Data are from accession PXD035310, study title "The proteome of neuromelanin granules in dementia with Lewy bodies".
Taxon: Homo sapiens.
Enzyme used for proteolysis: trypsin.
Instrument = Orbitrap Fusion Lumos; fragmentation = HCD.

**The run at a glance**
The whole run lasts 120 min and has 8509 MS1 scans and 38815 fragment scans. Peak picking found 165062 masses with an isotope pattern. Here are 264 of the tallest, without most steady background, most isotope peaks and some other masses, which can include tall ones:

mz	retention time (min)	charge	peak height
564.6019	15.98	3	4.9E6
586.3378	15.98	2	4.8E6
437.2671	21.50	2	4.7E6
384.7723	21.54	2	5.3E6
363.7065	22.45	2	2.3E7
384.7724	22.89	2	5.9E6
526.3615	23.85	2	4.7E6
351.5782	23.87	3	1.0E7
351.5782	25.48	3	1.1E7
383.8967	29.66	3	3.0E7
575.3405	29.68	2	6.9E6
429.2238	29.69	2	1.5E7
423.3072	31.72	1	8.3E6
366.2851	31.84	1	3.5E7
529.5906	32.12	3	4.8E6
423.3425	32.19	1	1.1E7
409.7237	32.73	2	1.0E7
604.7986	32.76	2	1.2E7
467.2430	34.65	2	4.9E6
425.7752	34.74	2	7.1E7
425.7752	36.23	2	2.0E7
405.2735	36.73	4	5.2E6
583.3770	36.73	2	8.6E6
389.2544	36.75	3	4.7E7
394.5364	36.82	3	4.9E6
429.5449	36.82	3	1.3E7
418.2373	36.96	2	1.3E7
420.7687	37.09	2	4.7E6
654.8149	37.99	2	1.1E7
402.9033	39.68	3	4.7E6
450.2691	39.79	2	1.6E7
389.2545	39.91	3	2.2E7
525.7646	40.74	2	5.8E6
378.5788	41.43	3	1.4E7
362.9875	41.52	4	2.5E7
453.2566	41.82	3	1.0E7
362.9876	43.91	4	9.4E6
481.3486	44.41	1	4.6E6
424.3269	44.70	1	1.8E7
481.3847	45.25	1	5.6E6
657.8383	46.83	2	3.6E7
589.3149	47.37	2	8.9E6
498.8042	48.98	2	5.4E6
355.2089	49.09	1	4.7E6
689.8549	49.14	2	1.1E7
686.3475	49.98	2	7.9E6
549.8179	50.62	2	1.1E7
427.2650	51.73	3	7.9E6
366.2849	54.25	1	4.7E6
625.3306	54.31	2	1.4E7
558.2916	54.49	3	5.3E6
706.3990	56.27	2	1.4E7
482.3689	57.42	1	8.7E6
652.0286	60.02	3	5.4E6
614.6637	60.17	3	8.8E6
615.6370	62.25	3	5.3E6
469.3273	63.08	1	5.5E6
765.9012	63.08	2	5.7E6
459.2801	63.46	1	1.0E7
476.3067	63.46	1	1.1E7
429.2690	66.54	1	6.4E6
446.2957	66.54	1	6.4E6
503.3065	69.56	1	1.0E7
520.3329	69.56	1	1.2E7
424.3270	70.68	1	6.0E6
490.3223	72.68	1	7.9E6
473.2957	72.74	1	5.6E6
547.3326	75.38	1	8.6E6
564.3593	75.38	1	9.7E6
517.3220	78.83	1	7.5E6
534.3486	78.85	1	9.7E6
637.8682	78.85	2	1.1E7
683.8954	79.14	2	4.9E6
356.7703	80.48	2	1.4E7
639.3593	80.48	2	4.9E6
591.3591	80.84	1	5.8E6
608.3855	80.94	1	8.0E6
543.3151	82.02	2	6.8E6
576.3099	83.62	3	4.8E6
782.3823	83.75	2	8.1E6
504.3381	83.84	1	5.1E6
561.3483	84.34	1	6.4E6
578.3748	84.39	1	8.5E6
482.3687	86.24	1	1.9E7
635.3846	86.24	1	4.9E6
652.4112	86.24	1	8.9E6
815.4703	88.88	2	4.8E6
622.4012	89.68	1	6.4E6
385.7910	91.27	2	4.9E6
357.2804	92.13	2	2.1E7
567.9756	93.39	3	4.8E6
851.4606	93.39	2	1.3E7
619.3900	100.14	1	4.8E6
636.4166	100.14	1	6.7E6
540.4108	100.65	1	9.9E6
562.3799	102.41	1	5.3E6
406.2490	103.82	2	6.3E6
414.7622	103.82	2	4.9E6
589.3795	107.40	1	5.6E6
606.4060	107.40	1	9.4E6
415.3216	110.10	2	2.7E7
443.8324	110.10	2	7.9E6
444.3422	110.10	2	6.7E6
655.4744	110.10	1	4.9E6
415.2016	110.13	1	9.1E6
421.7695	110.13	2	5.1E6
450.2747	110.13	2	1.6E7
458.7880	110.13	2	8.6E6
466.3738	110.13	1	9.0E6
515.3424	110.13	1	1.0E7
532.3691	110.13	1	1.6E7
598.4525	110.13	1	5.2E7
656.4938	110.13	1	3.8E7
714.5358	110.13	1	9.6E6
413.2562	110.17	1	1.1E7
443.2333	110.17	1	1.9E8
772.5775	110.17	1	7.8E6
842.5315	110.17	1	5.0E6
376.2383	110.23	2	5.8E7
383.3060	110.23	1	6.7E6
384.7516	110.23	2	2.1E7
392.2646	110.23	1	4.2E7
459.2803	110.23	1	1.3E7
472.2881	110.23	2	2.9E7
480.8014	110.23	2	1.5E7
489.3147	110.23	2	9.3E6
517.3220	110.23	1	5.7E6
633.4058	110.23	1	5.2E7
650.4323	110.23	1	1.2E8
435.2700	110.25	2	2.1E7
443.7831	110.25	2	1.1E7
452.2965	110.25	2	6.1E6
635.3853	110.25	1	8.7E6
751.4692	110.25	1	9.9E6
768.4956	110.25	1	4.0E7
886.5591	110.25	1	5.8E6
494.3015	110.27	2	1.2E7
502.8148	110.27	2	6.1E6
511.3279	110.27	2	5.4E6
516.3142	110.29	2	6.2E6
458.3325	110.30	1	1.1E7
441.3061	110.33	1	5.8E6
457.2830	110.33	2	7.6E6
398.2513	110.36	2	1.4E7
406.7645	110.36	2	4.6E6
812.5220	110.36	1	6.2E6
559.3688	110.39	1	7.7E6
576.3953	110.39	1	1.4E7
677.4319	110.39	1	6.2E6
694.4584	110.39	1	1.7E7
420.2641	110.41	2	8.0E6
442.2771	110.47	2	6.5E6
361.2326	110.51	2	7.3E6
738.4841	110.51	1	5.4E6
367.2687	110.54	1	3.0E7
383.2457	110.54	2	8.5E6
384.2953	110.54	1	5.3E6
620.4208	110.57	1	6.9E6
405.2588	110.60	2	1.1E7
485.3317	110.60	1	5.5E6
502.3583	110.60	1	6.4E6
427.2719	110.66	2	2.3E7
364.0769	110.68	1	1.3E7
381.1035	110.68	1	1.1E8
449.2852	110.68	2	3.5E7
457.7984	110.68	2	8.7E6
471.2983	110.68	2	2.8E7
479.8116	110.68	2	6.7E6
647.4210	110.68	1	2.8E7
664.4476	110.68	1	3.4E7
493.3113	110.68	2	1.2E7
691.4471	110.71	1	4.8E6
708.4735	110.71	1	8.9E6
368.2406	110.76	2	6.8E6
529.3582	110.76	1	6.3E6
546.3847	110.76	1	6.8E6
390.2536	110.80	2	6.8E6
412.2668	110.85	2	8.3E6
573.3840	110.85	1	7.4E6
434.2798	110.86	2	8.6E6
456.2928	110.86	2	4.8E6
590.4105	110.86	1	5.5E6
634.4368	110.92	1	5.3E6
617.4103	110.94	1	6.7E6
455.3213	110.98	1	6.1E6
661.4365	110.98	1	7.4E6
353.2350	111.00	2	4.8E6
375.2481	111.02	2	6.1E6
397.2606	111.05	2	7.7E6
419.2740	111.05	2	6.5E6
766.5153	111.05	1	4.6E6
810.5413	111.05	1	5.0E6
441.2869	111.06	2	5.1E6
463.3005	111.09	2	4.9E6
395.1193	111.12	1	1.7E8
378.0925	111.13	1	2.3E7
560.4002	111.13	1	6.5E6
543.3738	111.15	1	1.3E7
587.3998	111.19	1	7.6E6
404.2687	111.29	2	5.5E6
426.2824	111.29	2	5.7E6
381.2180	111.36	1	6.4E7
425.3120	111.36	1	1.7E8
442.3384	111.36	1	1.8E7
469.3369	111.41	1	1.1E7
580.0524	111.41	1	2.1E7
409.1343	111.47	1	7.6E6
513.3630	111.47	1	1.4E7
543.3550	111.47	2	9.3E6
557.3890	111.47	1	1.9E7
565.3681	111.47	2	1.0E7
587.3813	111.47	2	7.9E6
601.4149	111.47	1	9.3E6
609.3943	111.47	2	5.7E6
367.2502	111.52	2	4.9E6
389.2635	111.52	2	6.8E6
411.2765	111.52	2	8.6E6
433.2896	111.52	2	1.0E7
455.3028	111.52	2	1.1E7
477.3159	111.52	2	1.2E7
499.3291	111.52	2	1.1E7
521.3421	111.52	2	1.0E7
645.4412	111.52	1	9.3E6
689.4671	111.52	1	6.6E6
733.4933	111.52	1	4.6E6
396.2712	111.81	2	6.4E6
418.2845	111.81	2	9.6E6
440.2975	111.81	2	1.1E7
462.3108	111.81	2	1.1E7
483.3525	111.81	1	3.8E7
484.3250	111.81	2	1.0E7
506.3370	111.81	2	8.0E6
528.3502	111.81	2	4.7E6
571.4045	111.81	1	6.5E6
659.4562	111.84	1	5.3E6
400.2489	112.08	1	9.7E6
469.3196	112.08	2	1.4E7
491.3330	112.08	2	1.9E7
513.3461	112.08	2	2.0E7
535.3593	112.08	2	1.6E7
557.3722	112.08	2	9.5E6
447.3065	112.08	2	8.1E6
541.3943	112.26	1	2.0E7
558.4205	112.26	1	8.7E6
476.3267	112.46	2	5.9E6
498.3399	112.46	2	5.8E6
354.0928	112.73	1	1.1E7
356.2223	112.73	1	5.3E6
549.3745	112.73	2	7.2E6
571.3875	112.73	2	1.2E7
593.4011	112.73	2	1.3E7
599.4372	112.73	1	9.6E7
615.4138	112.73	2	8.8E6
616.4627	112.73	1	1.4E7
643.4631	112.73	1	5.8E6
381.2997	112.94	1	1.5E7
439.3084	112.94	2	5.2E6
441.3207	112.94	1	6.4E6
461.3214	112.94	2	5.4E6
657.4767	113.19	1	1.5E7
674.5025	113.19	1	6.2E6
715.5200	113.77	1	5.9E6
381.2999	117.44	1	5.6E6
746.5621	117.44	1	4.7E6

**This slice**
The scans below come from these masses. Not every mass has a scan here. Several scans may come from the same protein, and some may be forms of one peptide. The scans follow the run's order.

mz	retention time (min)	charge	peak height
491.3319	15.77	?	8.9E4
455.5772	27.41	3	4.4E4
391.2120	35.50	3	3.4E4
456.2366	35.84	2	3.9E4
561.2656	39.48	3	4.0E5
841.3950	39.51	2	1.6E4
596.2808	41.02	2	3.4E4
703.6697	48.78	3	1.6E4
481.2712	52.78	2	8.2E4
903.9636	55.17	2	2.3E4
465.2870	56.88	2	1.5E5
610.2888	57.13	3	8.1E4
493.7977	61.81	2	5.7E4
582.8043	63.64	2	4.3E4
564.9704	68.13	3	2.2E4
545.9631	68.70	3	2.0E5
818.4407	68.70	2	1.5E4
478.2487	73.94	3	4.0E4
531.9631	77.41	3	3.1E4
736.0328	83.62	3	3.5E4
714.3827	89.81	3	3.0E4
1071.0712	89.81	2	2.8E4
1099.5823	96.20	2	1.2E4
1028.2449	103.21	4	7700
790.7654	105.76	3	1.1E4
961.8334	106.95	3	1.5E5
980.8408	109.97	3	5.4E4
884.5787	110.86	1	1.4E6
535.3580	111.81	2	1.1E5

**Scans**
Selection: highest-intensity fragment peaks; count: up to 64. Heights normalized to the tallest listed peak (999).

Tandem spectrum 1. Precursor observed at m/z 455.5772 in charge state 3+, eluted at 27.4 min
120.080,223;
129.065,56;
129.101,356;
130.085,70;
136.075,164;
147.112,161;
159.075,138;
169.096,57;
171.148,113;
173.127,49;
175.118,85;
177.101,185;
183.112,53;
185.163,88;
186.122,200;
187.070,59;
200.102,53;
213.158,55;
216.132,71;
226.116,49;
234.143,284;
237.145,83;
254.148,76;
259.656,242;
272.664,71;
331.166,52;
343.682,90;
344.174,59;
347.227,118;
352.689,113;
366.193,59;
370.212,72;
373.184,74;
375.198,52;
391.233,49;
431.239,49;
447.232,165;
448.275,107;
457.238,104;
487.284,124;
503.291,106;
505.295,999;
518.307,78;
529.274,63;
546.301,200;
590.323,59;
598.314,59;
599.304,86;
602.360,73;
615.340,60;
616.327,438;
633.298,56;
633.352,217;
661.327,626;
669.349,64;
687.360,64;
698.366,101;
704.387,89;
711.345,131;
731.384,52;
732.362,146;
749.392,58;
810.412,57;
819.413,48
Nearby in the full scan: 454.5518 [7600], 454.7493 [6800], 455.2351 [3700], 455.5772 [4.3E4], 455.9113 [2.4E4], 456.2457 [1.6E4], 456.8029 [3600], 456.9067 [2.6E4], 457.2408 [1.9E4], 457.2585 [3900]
Peak identities:
imm F 120.080
y1-H2O 129.101
y1-NH3 130.085
y1 147.112
internal-GT 159.075
internal-KG 186.122
internal-DA 187.070
internal-AQ 200.102
y2-H2O 216.132
y2 234.143
b6^2+ 331.166
y3 347.227
b3-NH3 373.184
b4 447.232
y4 448.275
y5-H2O 487.284
y5 505.295
a5 518.307
b5-NH3 529.274
b5 546.301
y6-H2O 615.340
y6-NH3 616.327
y6 633.352
b6 661.327
y7-NH3 687.360
y7 704.387
b7 732.362
y8 819.413
Proposed peptide: (cam)-GFKGVDAQGTLSK (likely, 65%)
Protein: Myelin basic protein (MBP, P02686), if the peptide is right

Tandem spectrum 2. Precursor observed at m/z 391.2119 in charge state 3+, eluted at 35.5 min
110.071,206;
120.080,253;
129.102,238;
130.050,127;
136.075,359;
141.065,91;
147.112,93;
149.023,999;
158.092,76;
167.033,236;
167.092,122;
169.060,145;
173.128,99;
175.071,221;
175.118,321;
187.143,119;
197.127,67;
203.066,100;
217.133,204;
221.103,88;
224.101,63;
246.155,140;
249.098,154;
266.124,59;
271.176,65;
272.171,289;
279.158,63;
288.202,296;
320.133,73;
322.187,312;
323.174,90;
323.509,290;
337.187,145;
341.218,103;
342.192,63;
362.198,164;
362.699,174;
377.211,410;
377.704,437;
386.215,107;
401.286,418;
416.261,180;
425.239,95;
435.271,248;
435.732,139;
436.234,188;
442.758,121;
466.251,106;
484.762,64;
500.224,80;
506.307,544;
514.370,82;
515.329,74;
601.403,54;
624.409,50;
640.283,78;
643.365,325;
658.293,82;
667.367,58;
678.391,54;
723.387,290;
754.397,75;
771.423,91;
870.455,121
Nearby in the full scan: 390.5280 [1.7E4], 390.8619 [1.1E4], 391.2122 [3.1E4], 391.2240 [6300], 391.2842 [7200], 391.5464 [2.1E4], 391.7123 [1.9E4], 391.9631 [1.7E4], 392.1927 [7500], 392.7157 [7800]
Peak identities:
imm H 110.071
imm F 120.080
y1-NH3 158.092
b2-H2O 169.060
y1 175.118
y2-NH3 271.176
y2 288.202
y5^2+ 322.187
y6-NH3^2+ 377.704
y6^2+ 386.215
y3 435.271
y7^2+ 442.758
y4 506.307
y5 643.365
y6-NH3 754.397
y6 771.423
Proposed peptide: EGTLQHAFLR (confident, 99%)
Protein: BOS complex subunit NCLN (NCLN, Q969V3)

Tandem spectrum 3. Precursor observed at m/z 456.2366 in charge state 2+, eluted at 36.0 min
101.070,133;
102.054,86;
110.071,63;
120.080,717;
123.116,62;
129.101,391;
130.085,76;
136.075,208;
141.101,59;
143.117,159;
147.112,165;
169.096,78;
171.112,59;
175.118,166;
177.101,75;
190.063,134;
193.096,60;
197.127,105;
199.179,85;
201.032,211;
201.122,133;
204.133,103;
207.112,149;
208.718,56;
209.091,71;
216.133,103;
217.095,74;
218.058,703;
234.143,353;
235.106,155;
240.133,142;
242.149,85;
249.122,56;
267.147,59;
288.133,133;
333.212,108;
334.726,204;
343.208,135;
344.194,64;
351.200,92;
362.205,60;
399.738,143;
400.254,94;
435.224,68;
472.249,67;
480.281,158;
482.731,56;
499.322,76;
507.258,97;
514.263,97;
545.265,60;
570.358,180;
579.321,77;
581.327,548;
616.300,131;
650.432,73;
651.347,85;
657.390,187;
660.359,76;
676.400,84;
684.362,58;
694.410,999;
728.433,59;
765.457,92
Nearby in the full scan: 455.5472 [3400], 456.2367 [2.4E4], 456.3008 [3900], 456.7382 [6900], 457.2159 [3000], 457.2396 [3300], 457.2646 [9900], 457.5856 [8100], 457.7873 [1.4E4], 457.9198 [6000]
Peak identities:
imm F 120.080
y1-H2O 129.101
y1-NH3 130.085
y1 147.112
a2 190.063
y2-H2O 216.133
b2 218.058
y2 234.143
internal-TF 249.122
y3 333.212
internal-LTF-H2O 344.194
internal-LTF 362.205
internal-TFVS 435.224
y4 480.281
y5 581.327
y6-H2O 676.400
y6 694.410
Proposed peptide: GC(cam)LTFVSK (confident, 99%)
Protein: Actin-related protein 2/3 complex subunit 1A (ARPC1A, Q92747)

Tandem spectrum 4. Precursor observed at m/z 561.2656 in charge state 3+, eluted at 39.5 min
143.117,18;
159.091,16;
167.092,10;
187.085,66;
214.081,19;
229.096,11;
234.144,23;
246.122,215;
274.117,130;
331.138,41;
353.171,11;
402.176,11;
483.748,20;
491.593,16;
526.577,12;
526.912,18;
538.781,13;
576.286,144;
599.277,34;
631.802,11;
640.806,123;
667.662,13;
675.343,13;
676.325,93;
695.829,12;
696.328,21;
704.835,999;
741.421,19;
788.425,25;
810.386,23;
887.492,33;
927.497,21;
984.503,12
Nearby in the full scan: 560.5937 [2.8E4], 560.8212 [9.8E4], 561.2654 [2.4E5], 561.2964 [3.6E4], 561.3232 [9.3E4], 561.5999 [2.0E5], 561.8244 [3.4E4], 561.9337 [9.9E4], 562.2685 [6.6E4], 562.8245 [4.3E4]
Peak identities:
imm W 159.091
a2 246.122
b2 274.117
b3 331.138
b4 402.176
y9^2+ 483.748
y11^2+ 576.286
y12-H2O^2+ 631.802
y12^2+ 640.806
y13^2+ 676.325
y14-H2O^2+ 695.829
y14-NH3^2+ 696.328
y14^2+ 704.835
y8 810.386
Proposed peptide: SWGAEGQRPGFGYGGR (probable, 90%)
Protein: Myelin basic protein (MBP, P02686)

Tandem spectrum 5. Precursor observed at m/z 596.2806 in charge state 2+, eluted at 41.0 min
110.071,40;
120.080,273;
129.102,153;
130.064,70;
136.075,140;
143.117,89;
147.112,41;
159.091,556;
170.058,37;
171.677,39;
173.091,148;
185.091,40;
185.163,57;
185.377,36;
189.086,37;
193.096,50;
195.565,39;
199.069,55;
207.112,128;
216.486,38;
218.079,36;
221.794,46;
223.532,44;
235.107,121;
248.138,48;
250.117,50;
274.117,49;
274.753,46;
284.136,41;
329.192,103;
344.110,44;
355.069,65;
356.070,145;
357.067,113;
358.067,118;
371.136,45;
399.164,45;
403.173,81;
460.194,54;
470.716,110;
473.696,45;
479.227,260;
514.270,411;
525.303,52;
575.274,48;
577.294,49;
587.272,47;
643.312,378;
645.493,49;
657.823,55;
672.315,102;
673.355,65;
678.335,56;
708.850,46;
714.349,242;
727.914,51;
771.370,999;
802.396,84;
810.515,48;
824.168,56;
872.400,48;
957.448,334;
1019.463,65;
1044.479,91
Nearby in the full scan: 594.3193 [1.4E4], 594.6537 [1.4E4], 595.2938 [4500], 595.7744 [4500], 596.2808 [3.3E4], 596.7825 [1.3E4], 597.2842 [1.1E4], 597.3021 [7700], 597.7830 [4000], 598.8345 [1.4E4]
Peak identities:
imm F 120.080
imm W 159.091
y2 173.091
a2 207.112
b2 235.107
internal-SW 274.117
y3 329.192
b3-H2O 403.173
b4-H2O 460.194
y9-NH3^2+ 470.716
y9^2+ 479.227
y5 514.270
parent-H2O^2+ 587.272
y6 643.312
y7 714.349
y8 771.370
y9 957.448
b9 1019.463
y10 1044.479
Proposed peptide: FSWGAEGQRPG (confident, 99%)
Protein: Myelin basic protein (MBP, P02686)

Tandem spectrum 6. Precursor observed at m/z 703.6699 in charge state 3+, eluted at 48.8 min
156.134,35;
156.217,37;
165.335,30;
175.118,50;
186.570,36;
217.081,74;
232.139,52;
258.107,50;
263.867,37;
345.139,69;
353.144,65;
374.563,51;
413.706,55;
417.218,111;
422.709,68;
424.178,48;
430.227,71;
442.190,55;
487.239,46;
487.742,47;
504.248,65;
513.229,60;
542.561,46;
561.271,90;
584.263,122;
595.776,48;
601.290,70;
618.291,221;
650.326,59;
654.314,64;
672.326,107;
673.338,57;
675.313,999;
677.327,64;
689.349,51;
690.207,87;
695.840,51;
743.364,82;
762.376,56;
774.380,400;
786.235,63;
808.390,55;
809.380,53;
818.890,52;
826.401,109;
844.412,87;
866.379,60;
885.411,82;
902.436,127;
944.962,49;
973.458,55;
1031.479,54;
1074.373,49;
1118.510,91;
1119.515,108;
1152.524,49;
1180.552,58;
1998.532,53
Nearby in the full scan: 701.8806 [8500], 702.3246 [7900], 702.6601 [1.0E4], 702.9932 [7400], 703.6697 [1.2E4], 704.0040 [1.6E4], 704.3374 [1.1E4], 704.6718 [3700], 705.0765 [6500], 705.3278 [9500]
Peak identities:
y1 175.118
internal-SE 217.081
y2 232.139
internal-EQ 258.107
internal-SEQ 345.139
y5 417.218
b4-NH3 442.190
y6 504.248
b5-NH3 513.229
y7 561.271
b6-NH3 584.263
b6 601.290
y8 618.291
b7-H2O 654.314
b7 672.326
y9 675.313
b8 743.364
y10 774.380
b9-H2O 826.401
b9 844.412
y11-NH3 885.411
y11 902.436
y12 1031.479
y13 1118.510
y13 isotope 1119.515
Proposed peptide: (cam)-QTTAAAAATFSEQVGGGSGGAGR (possible, 60%)
Protein: Synapsin-1 (SYN1, P17600), if the peptide is right

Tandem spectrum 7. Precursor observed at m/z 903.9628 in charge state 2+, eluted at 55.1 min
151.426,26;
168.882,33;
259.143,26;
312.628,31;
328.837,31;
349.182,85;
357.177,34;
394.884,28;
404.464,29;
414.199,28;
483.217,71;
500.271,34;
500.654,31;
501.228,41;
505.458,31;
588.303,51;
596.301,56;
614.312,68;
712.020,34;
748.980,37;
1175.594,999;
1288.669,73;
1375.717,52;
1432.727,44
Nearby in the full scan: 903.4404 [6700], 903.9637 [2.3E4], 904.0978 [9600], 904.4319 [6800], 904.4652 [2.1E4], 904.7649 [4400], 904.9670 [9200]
Peak identities:
y3 349.182
b4-H2O 357.177
b5-H2O 414.199
b6-H2O 501.228
y12^2+ 588.303
b7-H2O 614.312
y12 1175.594
y13 1288.669
y14 1375.717
y15 1432.727
Proposed peptide: SSISGSLPSSGSLQAVSSR (probable, 90%)
Protein: Rab11 family-interacting protein 5 (RAB11FIP5, Q9BXF6)

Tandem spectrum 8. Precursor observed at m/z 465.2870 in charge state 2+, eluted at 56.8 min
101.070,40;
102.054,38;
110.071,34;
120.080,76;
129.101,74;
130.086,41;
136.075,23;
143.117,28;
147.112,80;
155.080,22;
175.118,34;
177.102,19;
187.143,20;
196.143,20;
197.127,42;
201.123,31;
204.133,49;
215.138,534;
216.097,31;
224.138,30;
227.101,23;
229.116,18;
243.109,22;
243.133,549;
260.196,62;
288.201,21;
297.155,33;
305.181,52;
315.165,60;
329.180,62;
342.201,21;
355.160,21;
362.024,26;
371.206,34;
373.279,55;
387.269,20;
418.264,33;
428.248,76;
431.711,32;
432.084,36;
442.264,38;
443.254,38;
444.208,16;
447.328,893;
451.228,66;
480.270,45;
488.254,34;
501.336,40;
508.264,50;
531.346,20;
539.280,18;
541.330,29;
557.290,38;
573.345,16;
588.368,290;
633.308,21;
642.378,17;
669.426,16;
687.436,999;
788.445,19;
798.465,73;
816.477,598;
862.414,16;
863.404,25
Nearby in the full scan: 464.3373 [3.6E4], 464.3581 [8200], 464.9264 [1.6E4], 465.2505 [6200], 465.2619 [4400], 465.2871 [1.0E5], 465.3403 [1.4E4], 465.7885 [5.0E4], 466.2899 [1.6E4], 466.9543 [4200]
Peak identities:
imm Q 101.070
imm E 102.054
y1-H2O 129.101
y1-NH3 130.086
y1 147.112
internal-EV-CO 201.123
a2 215.138
internal-SQ 216.097
internal-EV 229.116
b2 243.133
y2 260.196
internal-VSQ-H2O 297.155
internal-VSQ 315.165
internal-SQL 329.180
b3 342.201
y3 373.279
internal-VSQL 428.248
internal-SQLL 442.264
internal-EVSQ 444.208
y4 501.336
b5-H2O 539.280
b5 557.290
y5 588.368
y6-H2O 669.426
y6 687.436
y7-H2O 798.465
y7 816.477
Proposed peptide: IEVSQLLK (probable, 95%)
Protein: Leukocyte surface antigen CD47 (CD47, Q08722) (or a close relative)

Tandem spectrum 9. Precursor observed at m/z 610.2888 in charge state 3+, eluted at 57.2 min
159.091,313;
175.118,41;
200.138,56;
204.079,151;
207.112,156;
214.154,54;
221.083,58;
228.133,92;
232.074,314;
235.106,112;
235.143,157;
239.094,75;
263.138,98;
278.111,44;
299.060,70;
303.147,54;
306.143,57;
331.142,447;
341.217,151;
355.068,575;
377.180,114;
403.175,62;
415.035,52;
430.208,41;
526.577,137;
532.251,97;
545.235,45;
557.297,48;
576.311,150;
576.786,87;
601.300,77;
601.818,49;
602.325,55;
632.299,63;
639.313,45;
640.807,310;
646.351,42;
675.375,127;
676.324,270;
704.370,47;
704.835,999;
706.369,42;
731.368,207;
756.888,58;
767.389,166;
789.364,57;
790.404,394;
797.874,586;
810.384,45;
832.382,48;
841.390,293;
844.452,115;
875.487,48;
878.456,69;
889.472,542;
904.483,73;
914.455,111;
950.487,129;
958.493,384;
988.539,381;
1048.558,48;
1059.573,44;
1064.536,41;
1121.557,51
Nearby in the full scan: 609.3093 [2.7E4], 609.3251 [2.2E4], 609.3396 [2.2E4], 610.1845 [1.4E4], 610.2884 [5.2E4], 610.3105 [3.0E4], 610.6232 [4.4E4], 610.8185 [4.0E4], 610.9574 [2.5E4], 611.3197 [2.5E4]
Compared with scan 4, this peptide measures about 147.07 Da heavier. The peaks in common include scan 4's y8, y12^2+, y13^2+ and y14^2+.
Peak identities:
imm W 159.091
y1 175.118
a2 207.112
b2 235.106
internal-GYG 278.111
b3-H2O 403.175
y15^3+ 532.251
y12-NH3^2+ 632.299
y12^2+ 640.807
y13^2+ 676.324
y14^2+ 704.835
y15-NH3^2+ 789.364
y15^2+ 797.874
y8 810.384
y16-H2O^2+ 832.382
y16^2+ 841.390
Proposed peptide: FSWGAEGQRPGFGYGGR (probable, 90%)
Protein: Myelin basic protein (MBP, P02686)
Likely also present: C(cam)AVVDVPFGGAK (2+), giving b2 232.074, b3 331.142, b4 430.208, b5 545.235, y6 576.311, y7 675.375, y8 790.404, y9 889.472, y10 988.539, y11 1059.573

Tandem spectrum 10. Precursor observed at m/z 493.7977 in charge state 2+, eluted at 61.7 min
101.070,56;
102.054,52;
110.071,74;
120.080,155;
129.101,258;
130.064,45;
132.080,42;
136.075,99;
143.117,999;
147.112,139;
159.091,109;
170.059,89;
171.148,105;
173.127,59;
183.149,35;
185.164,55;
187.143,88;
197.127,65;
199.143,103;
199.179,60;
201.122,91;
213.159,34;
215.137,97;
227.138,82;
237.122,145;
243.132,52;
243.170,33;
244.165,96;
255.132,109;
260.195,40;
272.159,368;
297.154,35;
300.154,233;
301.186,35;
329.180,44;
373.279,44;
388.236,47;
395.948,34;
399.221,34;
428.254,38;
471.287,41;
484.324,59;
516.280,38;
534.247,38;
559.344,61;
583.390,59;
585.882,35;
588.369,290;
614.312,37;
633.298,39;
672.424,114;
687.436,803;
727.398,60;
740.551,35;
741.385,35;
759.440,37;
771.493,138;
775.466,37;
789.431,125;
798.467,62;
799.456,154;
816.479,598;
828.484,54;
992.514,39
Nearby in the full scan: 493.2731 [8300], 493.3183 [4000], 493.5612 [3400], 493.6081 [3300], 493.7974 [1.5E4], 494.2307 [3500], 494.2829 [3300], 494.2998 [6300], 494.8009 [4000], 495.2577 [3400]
Peak identities:
imm Q 101.070
imm E 102.054
y1-H2O 129.101
a1 143.117
y1 147.112
y2-NH3 243.170
y2 260.195
a2 272.159
b2 300.154
internal-SQL 329.180
y3 373.279
b3 399.221
y5 588.369
b5 614.312
y6 687.436
b6 727.398
y7-H2O 798.467
y7-NH3 799.456
y7 816.479
Proposed peptide: (cam)-IEVSQLLK (possible, 45%); (cam)-LEVSQILK (possible, 45%)
Protein: Leukocyte surface antigen CD47 (CD47, Q08722) (or a close relative)

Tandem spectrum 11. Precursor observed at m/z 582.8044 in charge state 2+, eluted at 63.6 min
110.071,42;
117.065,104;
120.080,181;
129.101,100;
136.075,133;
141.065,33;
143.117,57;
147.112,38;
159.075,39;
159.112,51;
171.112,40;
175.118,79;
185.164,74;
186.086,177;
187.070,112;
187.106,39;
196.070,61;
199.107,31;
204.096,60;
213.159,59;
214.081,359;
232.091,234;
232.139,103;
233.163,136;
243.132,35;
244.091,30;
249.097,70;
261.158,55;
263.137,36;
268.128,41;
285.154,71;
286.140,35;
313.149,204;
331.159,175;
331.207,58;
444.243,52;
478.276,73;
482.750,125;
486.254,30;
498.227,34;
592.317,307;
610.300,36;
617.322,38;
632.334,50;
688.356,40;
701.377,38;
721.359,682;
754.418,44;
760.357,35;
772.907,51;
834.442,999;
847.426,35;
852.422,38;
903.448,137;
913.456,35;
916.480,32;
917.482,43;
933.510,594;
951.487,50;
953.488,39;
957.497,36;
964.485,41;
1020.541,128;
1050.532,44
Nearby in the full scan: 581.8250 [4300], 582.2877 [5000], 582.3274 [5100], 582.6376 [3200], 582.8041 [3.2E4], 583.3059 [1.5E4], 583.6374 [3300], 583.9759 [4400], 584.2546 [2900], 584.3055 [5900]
Peak identities:
a1 117.065
imm F 120.080
internal-SV-CO 159.112
y1 175.118
internal-VL-CO 185.164
internal-SV 187.106
a2 204.096
internal-VL 213.159
b2-H2O 214.081
b2 232.091
y2 232.139
internal-LE 243.132
internal-EN 244.091
b3-H2O 313.149
b3 331.159
y3 331.207
b4 444.243
y4 478.276
y5 592.317
y6 721.359
y7 834.442
y8-NH3 916.480
y8 933.510
y9 1020.541
Proposed peptide: (cam)-SSVLENFVGR (probable, 85%)
Protein: Dynamin-1 (DNM1, Q05193) (or a close relative)

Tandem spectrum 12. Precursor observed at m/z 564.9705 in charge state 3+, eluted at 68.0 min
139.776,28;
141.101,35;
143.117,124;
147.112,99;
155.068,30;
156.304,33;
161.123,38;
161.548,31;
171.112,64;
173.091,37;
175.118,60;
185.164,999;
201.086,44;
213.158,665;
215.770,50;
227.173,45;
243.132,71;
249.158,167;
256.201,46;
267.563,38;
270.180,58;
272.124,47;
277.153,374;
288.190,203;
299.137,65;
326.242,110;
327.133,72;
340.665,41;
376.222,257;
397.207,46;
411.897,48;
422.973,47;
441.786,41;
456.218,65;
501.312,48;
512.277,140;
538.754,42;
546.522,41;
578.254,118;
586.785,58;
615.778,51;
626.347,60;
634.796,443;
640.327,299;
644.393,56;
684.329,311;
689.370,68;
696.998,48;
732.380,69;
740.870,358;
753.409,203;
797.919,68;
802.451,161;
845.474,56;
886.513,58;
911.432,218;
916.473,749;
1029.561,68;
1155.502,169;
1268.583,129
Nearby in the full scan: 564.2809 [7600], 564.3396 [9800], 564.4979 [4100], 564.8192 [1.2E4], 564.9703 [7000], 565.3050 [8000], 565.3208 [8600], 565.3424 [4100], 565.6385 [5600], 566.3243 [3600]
Peak identities:
y1 147.112
a2 185.164
b2 213.158
internal-LL 227.173
b3 326.242
y7^2+ 456.218
y9^2+ 578.254
y10^2+ 634.796
y11^2+ 684.329
y12^2+ 740.870
y7 911.432
y9 1155.502
y10 1268.583
Proposed peptide: VLLVIDEPH(cam)TDWAK (unlikely, 30%); VLLVIDEPHTD(cam)WAK (unlikely, 10%)
Protein: Synapsin-1 (SYN1, P17600), if the peptide is right

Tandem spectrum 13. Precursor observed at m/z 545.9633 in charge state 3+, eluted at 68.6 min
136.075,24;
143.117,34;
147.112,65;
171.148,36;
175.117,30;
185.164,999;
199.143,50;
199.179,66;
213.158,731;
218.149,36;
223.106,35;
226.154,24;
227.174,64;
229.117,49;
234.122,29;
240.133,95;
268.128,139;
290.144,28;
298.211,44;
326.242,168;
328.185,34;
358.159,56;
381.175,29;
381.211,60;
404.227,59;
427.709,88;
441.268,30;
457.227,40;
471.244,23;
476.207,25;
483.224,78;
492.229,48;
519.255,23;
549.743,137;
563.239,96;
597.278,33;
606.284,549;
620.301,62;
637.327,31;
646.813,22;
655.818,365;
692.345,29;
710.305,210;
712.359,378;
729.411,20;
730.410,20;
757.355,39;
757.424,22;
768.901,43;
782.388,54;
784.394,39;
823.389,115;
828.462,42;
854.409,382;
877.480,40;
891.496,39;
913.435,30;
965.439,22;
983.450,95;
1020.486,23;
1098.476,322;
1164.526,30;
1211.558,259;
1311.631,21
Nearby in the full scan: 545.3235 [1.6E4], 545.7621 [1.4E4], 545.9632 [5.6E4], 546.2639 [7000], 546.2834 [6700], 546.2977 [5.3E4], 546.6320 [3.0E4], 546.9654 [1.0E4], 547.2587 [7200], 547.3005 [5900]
Peak identities:
y1 147.112
a2 185.164
internal-LL-CO 199.179
b2 213.158
y2 218.149
internal-LL 227.174
internal-ID 229.117
b3 326.242
internal-VID 328.185
internal-IDE 358.159
y3 404.227
y7^2+ 427.709
internal-LVID 441.268
internal-VIDE 457.227
y8-H2O^2+ 483.224
y8^2+ 492.229
y4 519.255
y9^2+ 549.743
y10-H2O^2+ 597.278
y10^2+ 606.284
y5 620.301
y11-H2O^2+ 646.813
y11^2+ 655.818
y12^2+ 712.359
y6 757.355
y13^2+ 768.901
y7 854.409
y8-H2O 965.439
y8 983.450
y9 1098.476
y10 1211.558
Proposed peptide: VLLVIDEPHTDWAK (confident, 99%)
Protein: Synapsin-1 (SYN1, P17600)

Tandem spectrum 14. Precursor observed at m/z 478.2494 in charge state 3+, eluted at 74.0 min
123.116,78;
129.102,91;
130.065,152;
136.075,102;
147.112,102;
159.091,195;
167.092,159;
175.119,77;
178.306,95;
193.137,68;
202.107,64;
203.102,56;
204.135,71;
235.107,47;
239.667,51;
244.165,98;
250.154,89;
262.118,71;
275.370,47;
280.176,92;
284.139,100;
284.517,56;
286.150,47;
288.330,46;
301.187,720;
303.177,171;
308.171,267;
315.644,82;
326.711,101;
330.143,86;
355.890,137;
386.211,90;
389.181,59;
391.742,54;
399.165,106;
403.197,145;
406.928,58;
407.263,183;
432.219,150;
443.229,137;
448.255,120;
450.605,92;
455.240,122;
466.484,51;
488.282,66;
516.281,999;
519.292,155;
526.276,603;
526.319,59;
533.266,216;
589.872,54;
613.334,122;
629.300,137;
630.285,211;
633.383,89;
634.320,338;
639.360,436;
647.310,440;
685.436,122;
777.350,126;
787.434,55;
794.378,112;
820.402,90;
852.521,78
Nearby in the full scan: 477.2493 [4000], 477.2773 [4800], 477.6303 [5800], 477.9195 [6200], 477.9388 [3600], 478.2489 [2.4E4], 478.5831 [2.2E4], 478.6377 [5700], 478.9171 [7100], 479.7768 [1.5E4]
Peak identities:
a1 167.092
y1 175.119
a2 280.176
y2-NH3 286.150
y2 303.177
b2 308.171
y5-NH3^2+ 315.644
y6-NH3^2+ 389.181
y3 432.219
b3 455.240
b4 526.276
y4 533.266
y5-H2O 629.300
y5-NH3 630.285
b5 639.360
y5 647.310
y6-NH3 777.350
y6 794.378
Proposed peptide: (cam)-HIFALFNTEQR (possible, 50%); H(cam)IFALFNTEQR (unlikely, 20%)
Protein: Dynamin-1 (DNM1, Q05193) (or a close relative), if the peptide is right

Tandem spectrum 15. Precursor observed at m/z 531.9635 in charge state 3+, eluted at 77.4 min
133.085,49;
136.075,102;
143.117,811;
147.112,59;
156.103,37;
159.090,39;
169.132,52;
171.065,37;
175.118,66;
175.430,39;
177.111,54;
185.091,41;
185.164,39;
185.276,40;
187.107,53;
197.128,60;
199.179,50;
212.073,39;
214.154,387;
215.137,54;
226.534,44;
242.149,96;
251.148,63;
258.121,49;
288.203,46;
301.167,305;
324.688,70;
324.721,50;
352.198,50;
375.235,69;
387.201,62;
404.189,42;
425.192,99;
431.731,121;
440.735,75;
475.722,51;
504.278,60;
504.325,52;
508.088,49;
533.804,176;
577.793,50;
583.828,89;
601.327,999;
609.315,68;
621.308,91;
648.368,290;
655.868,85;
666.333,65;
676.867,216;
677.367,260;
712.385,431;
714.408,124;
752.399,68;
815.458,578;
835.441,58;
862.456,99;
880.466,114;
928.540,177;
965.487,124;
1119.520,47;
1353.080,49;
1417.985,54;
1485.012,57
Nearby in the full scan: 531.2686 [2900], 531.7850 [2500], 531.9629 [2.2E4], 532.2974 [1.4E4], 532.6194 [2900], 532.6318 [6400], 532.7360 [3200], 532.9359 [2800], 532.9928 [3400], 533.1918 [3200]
Peak identities:
a1 143.117
imm W 159.090
y1 175.118
internal-IT-H2O 197.128
a2 214.154
internal-IT 215.137
b2 242.149
internal-HI 251.148
internal-AW 258.121
y2 288.203
y5^2+ 301.167
internal-THI 352.198
y3 375.235
internal-WTH 425.192
b7-H2O^2+ 431.731
b7^2+ 440.735
y4 504.278
y10^2+ 583.828
y5 601.327
b5 666.333
y11^2+ 676.867
y11^2+ isotope 677.367
y12^2+ 712.385
y6 714.408
y7 815.458
b7-H2O 862.456
b7 880.466
y8 928.540
Proposed peptide: (cam)-IAWTHITIPESLR (probable, 85%)
Protein: Toll-interacting protein (TOLLIP, Q9H0E2)

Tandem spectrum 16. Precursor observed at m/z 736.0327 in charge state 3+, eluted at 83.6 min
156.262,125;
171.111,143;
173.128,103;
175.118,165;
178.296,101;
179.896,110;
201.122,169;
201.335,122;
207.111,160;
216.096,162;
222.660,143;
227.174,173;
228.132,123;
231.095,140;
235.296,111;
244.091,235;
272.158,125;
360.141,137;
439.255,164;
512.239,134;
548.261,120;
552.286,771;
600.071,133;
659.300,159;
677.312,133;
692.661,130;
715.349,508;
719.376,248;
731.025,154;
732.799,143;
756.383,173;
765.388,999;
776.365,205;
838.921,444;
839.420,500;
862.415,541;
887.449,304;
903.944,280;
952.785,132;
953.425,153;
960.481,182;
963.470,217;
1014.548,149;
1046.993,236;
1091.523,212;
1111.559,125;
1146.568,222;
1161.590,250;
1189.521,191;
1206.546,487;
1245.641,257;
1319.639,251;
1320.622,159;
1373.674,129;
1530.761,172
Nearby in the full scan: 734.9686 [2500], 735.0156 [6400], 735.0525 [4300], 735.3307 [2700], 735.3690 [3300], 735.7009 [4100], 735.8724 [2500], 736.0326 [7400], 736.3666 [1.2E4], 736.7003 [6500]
Peak identities:
b2 171.111
internal-DQ-CO 216.096
internal-LI 227.174
internal-TE 231.095
internal-DQ 244.091
b3 272.158
internal-TEE 360.141
internal-PLID 439.255
b5-H2O 512.239
y4 552.286
b6-H2O 659.300
b6 677.312
y5 715.349
y12-H2O^2+ 756.383
y12^2+ 765.388
y13^2+ 838.921
y13^2+ isotope 839.420
y6 862.415
b8 887.449
y7 963.470
y17^2+ 1046.993
y8 1091.523
y9-NH3 1189.521
y9 1206.546
y10 1319.639
Proposed peptide: LGTEEFPLIDQTFYPNH(cam)K (likely, 70%)
Protein: Synapsin-1 (SYN1, P17600), if the peptide is right

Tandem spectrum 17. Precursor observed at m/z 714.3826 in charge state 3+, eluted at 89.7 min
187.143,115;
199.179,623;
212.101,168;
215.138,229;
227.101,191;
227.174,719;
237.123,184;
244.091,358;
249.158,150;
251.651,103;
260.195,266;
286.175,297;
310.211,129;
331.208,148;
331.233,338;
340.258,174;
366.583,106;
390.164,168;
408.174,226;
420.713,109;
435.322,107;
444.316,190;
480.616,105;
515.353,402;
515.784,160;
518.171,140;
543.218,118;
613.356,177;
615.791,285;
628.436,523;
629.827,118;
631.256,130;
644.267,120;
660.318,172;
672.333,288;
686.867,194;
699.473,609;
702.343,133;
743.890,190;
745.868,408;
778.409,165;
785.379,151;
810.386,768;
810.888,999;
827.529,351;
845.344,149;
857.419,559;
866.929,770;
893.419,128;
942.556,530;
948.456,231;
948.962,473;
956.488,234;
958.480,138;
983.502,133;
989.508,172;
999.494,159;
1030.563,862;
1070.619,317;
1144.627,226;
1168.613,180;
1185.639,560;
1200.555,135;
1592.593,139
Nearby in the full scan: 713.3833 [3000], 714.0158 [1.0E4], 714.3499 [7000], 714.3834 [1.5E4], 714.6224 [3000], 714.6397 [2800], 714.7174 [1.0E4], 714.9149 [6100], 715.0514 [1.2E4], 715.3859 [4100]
Peak identities:
a2 199.179
b2 227.174
y2 260.195
y3 331.233
b3 340.258
y4 444.316
y5 515.353
b6 613.356
y6 628.436
y7 699.473
y8 827.529
b8 857.419
y9 942.556
b9 956.488
y10 1070.619
y11-NH3 1168.613
y11 1185.639
Proposed peptide: IIITGDEDVDQDQALALAIK (confident, 99%)
Protein: Band 4.1-like protein 1 (EPB41L1, Q9H4G0)

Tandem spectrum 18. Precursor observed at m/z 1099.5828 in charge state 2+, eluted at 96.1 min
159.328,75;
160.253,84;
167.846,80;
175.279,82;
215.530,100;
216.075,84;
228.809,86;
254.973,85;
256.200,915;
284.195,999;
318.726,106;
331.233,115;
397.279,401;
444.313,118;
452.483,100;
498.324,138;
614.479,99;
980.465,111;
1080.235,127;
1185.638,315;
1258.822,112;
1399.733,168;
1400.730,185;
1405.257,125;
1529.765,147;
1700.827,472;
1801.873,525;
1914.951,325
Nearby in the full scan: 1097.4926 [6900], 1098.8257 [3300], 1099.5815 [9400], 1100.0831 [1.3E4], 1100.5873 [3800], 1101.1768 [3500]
Peak identities:
a2 256.200
b2 284.195
y3 331.233
b3 397.279
y4 444.313
b4 498.324
y11 1185.638
y13 1399.733
y13 isotope 1400.730
y16 1700.827
y17 1801.873
y18 1914.951
Proposed peptide: (cam)-IIITGDEDVDQDQALALAIK (possible, 40%)
Protein: Band 4.1-like protein 1 (EPB41L1, Q9H4G0), if the peptide is right

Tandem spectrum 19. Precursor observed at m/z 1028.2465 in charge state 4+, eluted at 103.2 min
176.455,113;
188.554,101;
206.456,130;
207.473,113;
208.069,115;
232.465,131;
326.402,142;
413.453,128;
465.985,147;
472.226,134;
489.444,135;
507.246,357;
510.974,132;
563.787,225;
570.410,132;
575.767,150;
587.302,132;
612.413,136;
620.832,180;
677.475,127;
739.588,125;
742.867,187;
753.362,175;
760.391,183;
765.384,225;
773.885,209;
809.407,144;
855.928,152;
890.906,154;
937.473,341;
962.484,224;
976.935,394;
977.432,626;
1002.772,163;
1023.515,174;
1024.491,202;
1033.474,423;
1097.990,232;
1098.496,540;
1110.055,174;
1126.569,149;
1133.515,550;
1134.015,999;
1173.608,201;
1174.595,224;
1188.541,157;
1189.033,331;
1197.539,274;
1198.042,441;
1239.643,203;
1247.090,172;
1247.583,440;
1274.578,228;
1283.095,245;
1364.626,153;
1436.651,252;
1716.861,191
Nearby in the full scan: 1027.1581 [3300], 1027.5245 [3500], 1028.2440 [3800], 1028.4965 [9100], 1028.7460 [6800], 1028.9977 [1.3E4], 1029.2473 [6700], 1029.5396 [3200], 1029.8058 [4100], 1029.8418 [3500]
Peak identities:
b9^2+ 507.246
b10^2+ 563.787
y10^2+ 587.302
y13-H2O^2+ 742.867
b14^2+ 773.885
b15^2+ 809.407
y15^2+ 890.906
y8 937.473
y17^2+ 976.935
y17^2+ isotope 977.432
y18^2+ 1033.474
y19^2+ 1097.990
y19^2+ isotope 1098.496
b10 1126.569
y20^2+ 1133.515
y20^2+ isotope 1134.015
y10 1173.608
y21-H2O^2+ 1188.541
y21-NH3^2+ 1189.033
y21^2+ 1197.539
y21^2+ isotope 1198.042
b11 1239.643
b23^2+ 1247.090
b23^2+ isotope 1247.583
b16 1716.861
Proposed peptide: LPC(cam)SFVTHALLGSYAVQAELGDYDAEEHVGNYVSELR (probable, 90%)
Protein: Band 4.1-like protein 1 (EPB41L1, Q9H4G0)

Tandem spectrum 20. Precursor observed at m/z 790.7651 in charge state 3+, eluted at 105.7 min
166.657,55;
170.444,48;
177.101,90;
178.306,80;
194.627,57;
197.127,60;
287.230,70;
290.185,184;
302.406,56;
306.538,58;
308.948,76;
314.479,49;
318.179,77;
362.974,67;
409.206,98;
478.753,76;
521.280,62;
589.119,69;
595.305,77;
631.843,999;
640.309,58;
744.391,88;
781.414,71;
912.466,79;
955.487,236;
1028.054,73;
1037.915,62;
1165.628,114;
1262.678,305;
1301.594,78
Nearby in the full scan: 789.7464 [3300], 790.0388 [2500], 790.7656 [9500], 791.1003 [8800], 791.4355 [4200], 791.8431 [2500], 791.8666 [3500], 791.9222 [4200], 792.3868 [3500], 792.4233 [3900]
Peak identities:
a1 177.101
internal-PV 197.127
a2 290.185
b2 318.179
internal-PLSEPA 595.305
y11^2+ 631.843
b6 744.391
b8 912.466
y8 955.487
y10 1165.628
y11 1262.678
Proposed peptide: (cam)-FIPLSEPAPVPPIPNEQQLAR (unlikely, 35%)
Protein: COP9 signalosome complex subunit 8 (COPS8, Q99627), if the peptide is right

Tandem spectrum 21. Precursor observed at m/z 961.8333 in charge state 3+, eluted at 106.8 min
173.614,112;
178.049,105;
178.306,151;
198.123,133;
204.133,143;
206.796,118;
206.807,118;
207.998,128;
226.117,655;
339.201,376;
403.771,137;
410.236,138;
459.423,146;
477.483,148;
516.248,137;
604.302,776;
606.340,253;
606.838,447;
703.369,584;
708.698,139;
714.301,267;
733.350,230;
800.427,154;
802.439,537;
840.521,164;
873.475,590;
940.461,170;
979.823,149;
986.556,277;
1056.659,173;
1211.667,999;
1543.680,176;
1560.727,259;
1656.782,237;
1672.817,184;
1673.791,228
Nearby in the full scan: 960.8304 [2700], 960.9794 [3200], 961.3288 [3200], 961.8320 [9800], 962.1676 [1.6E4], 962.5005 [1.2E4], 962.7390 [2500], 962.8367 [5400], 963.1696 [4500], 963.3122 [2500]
Peak identities:
internal-PQ-CO 198.123
y2 204.133
internal-PQ 226.117
internal-LPQ 339.201
internal-PQIA 410.236
y7 604.302
y13^2+ 606.340
y8 703.369
b7 733.350
y9 802.439
y10 873.475
y11 986.556
y13 1211.667
b16 1672.817
Proposed peptide: LQDAFSAIGQNADLDLPQIAVVGGQSAGK (probable, 90%)
Protein: Dynamin-1 (DNM1, Q05193)

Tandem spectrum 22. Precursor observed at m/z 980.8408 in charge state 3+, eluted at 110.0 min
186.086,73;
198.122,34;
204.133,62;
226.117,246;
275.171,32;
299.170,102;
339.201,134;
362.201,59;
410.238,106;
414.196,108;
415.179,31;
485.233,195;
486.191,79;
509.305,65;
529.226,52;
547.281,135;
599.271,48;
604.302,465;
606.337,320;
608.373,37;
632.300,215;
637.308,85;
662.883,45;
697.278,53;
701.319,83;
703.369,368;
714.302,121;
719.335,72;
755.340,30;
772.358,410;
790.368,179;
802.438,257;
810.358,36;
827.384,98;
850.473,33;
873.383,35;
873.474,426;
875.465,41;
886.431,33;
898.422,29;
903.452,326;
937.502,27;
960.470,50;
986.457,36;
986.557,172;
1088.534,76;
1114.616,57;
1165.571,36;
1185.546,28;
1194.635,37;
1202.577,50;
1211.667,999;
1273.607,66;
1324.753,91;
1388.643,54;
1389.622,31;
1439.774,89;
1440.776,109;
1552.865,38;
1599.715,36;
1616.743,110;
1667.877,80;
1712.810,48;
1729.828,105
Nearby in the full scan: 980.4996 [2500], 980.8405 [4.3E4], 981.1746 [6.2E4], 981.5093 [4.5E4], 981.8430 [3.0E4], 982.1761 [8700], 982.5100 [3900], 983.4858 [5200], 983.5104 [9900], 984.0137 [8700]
Against scan 21, the neutral mass is about 57.02 Da heavier. Recurring here: that scan's y2, y7, y8, y9, y10, y11, y13 and y13^2+. Shifted by that mass: that scan's b7 to 790.368, b16 to 1729.828.
Peak identities:
internal-GQ 186.086
internal-PQ-CO 198.122
y2 204.133
internal-PQ 226.117
y3 275.171
b2 299.170
internal-LPQ 339.201
y4 362.201
internal-PQIA 410.238
b3 414.196
internal-ADLD 415.179
b4 485.233
internal-PQIAV 509.305
y6 547.281
y7 604.302
y13^2+ 606.337
internal-PQIAVV 608.373
b5 632.300
y14^2+ 662.883
b6-H2O 701.319
y8 703.369
b6 719.335
b7-H2O 772.358
b7 790.368
y9 802.438
y10 873.474
b8-NH3 886.431
b8 903.452
b9 960.470
y11 986.557
b10 1088.534
y12 1114.616
b11-NH3 1185.546
y13-NH3 1194.635
b11 1202.577
y13 1211.667
b12 1273.607
y14 1324.753
b13 1388.643
y15 1439.774
y15 isotope 1440.776
y16 1552.865
b15-NH3 1599.715
b15 1616.743
y17 1667.877
b16-NH3 1712.810
b16 1729.828
Proposed peptide: (cam)-LQDAFSAIGQNADLDLPQIAVVGGQSAGK (likely, 65%)
Protein: Dynamin-1 (DNM1, Q05193), if the peptide is right

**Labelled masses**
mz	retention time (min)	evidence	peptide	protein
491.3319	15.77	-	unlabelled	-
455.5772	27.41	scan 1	(cam)-GFKGVDAQGTLSK (uncertain)	MBP, if the peptide is right
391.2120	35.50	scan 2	EGTLQHAFLR	NCLN
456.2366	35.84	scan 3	GC(cam)LTFVSK	ARPC1A
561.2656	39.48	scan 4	SWGAEGQRPGFGYGGR	MBP
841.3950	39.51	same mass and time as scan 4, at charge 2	SWGAEGQRPGFGYGGR	MBP
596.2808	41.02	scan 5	FSWGAEGQRPG	MBP
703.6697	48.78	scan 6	(cam)-QTTAAAAATFSEQVGGGSGGAGR (uncertain)	SYN1, if the peptide is right
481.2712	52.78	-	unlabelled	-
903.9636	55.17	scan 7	SSISGSLPSSGSLQAVSSR	RAB11FIP5
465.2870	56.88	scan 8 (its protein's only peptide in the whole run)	IEVSQLLK	CD47 (or a close relative) (rests on one peptide)
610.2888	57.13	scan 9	FSWGAEGQRPGFGYGGR	MBP
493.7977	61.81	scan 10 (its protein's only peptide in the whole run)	(cam)-IEVSQLLK (I or L uncertain)	CD47 (or a close relative) (rests on one peptide)
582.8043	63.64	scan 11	(cam)-SSVLENFVGR	DNM1 (or a close relative)
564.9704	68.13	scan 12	VLLVIDEPH(cam)TDWAK (only a guess)	SYN1, if the peptide is right
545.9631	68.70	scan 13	VLLVIDEPHTDWAK	SYN1
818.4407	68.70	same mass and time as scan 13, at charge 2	VLLVIDEPHTDWAK	SYN1
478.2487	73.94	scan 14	(cam)-HIFALFNTEQR (uncertain)	DNM1 (or a close relative), if the peptide is right
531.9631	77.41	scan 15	(cam)-IAWTHITIPESLR	TOLLIP
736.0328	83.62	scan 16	LGTEEFPLIDQTFYPNH(cam)K (uncertain)	SYN1, if the peptide is right
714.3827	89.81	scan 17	IIITGDEDVDQDQALALAIK	EPB41L1
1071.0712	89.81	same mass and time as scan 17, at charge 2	IIITGDEDVDQDQALALAIK	EPB41L1
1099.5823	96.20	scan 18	(cam)-IIITGDEDVDQDQALALAIK (only a guess)	EPB41L1, if the peptide is right
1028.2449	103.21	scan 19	LPC(cam)SFVTHALLGSYAVQAELGDYDAEEHVGNYVSELR	EPB41L1
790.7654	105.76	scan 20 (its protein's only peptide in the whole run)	(cam)-FIPLSEPAPVPPIPNEQQLAR (only a guess)	COPS8, if the peptide is right (rests on one peptide)
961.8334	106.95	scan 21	LQDAFSAIGQNADLDLPQIAVVGGQSAGK	DNM1
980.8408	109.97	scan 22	(cam)-LQDAFSAIGQNADLDLPQIAVVGGQSAGK (uncertain)	DNM1, if the peptide is right
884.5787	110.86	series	likely a PEG-type polymer or detergent, in a series 44.026 Da apart in neutral mass	-
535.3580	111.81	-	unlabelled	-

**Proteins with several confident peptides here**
- Scans 4, 5 and 9: 3 peptides of Myelin basic protein (MBP, P02686). These scans cover residues 248-264 of its 304 residues. Scan 1 may belong here too.
- Scans 11 and 21: 2 peptides of Dynamin-1 (DNM1, Q05193). These scans cover residues 16-54 of its 864 residues. 1 of the peptides could also come from a close relative. Scans 14 and 22 may belong here too.
- Scans 17 and 19: 2 peptides of Band 4.1-like protein 1 (EPB41L1, Q9H4G0). These scans cover residues 205-241 and 828-847 of its 881 residues. Scan 18 may belong here too.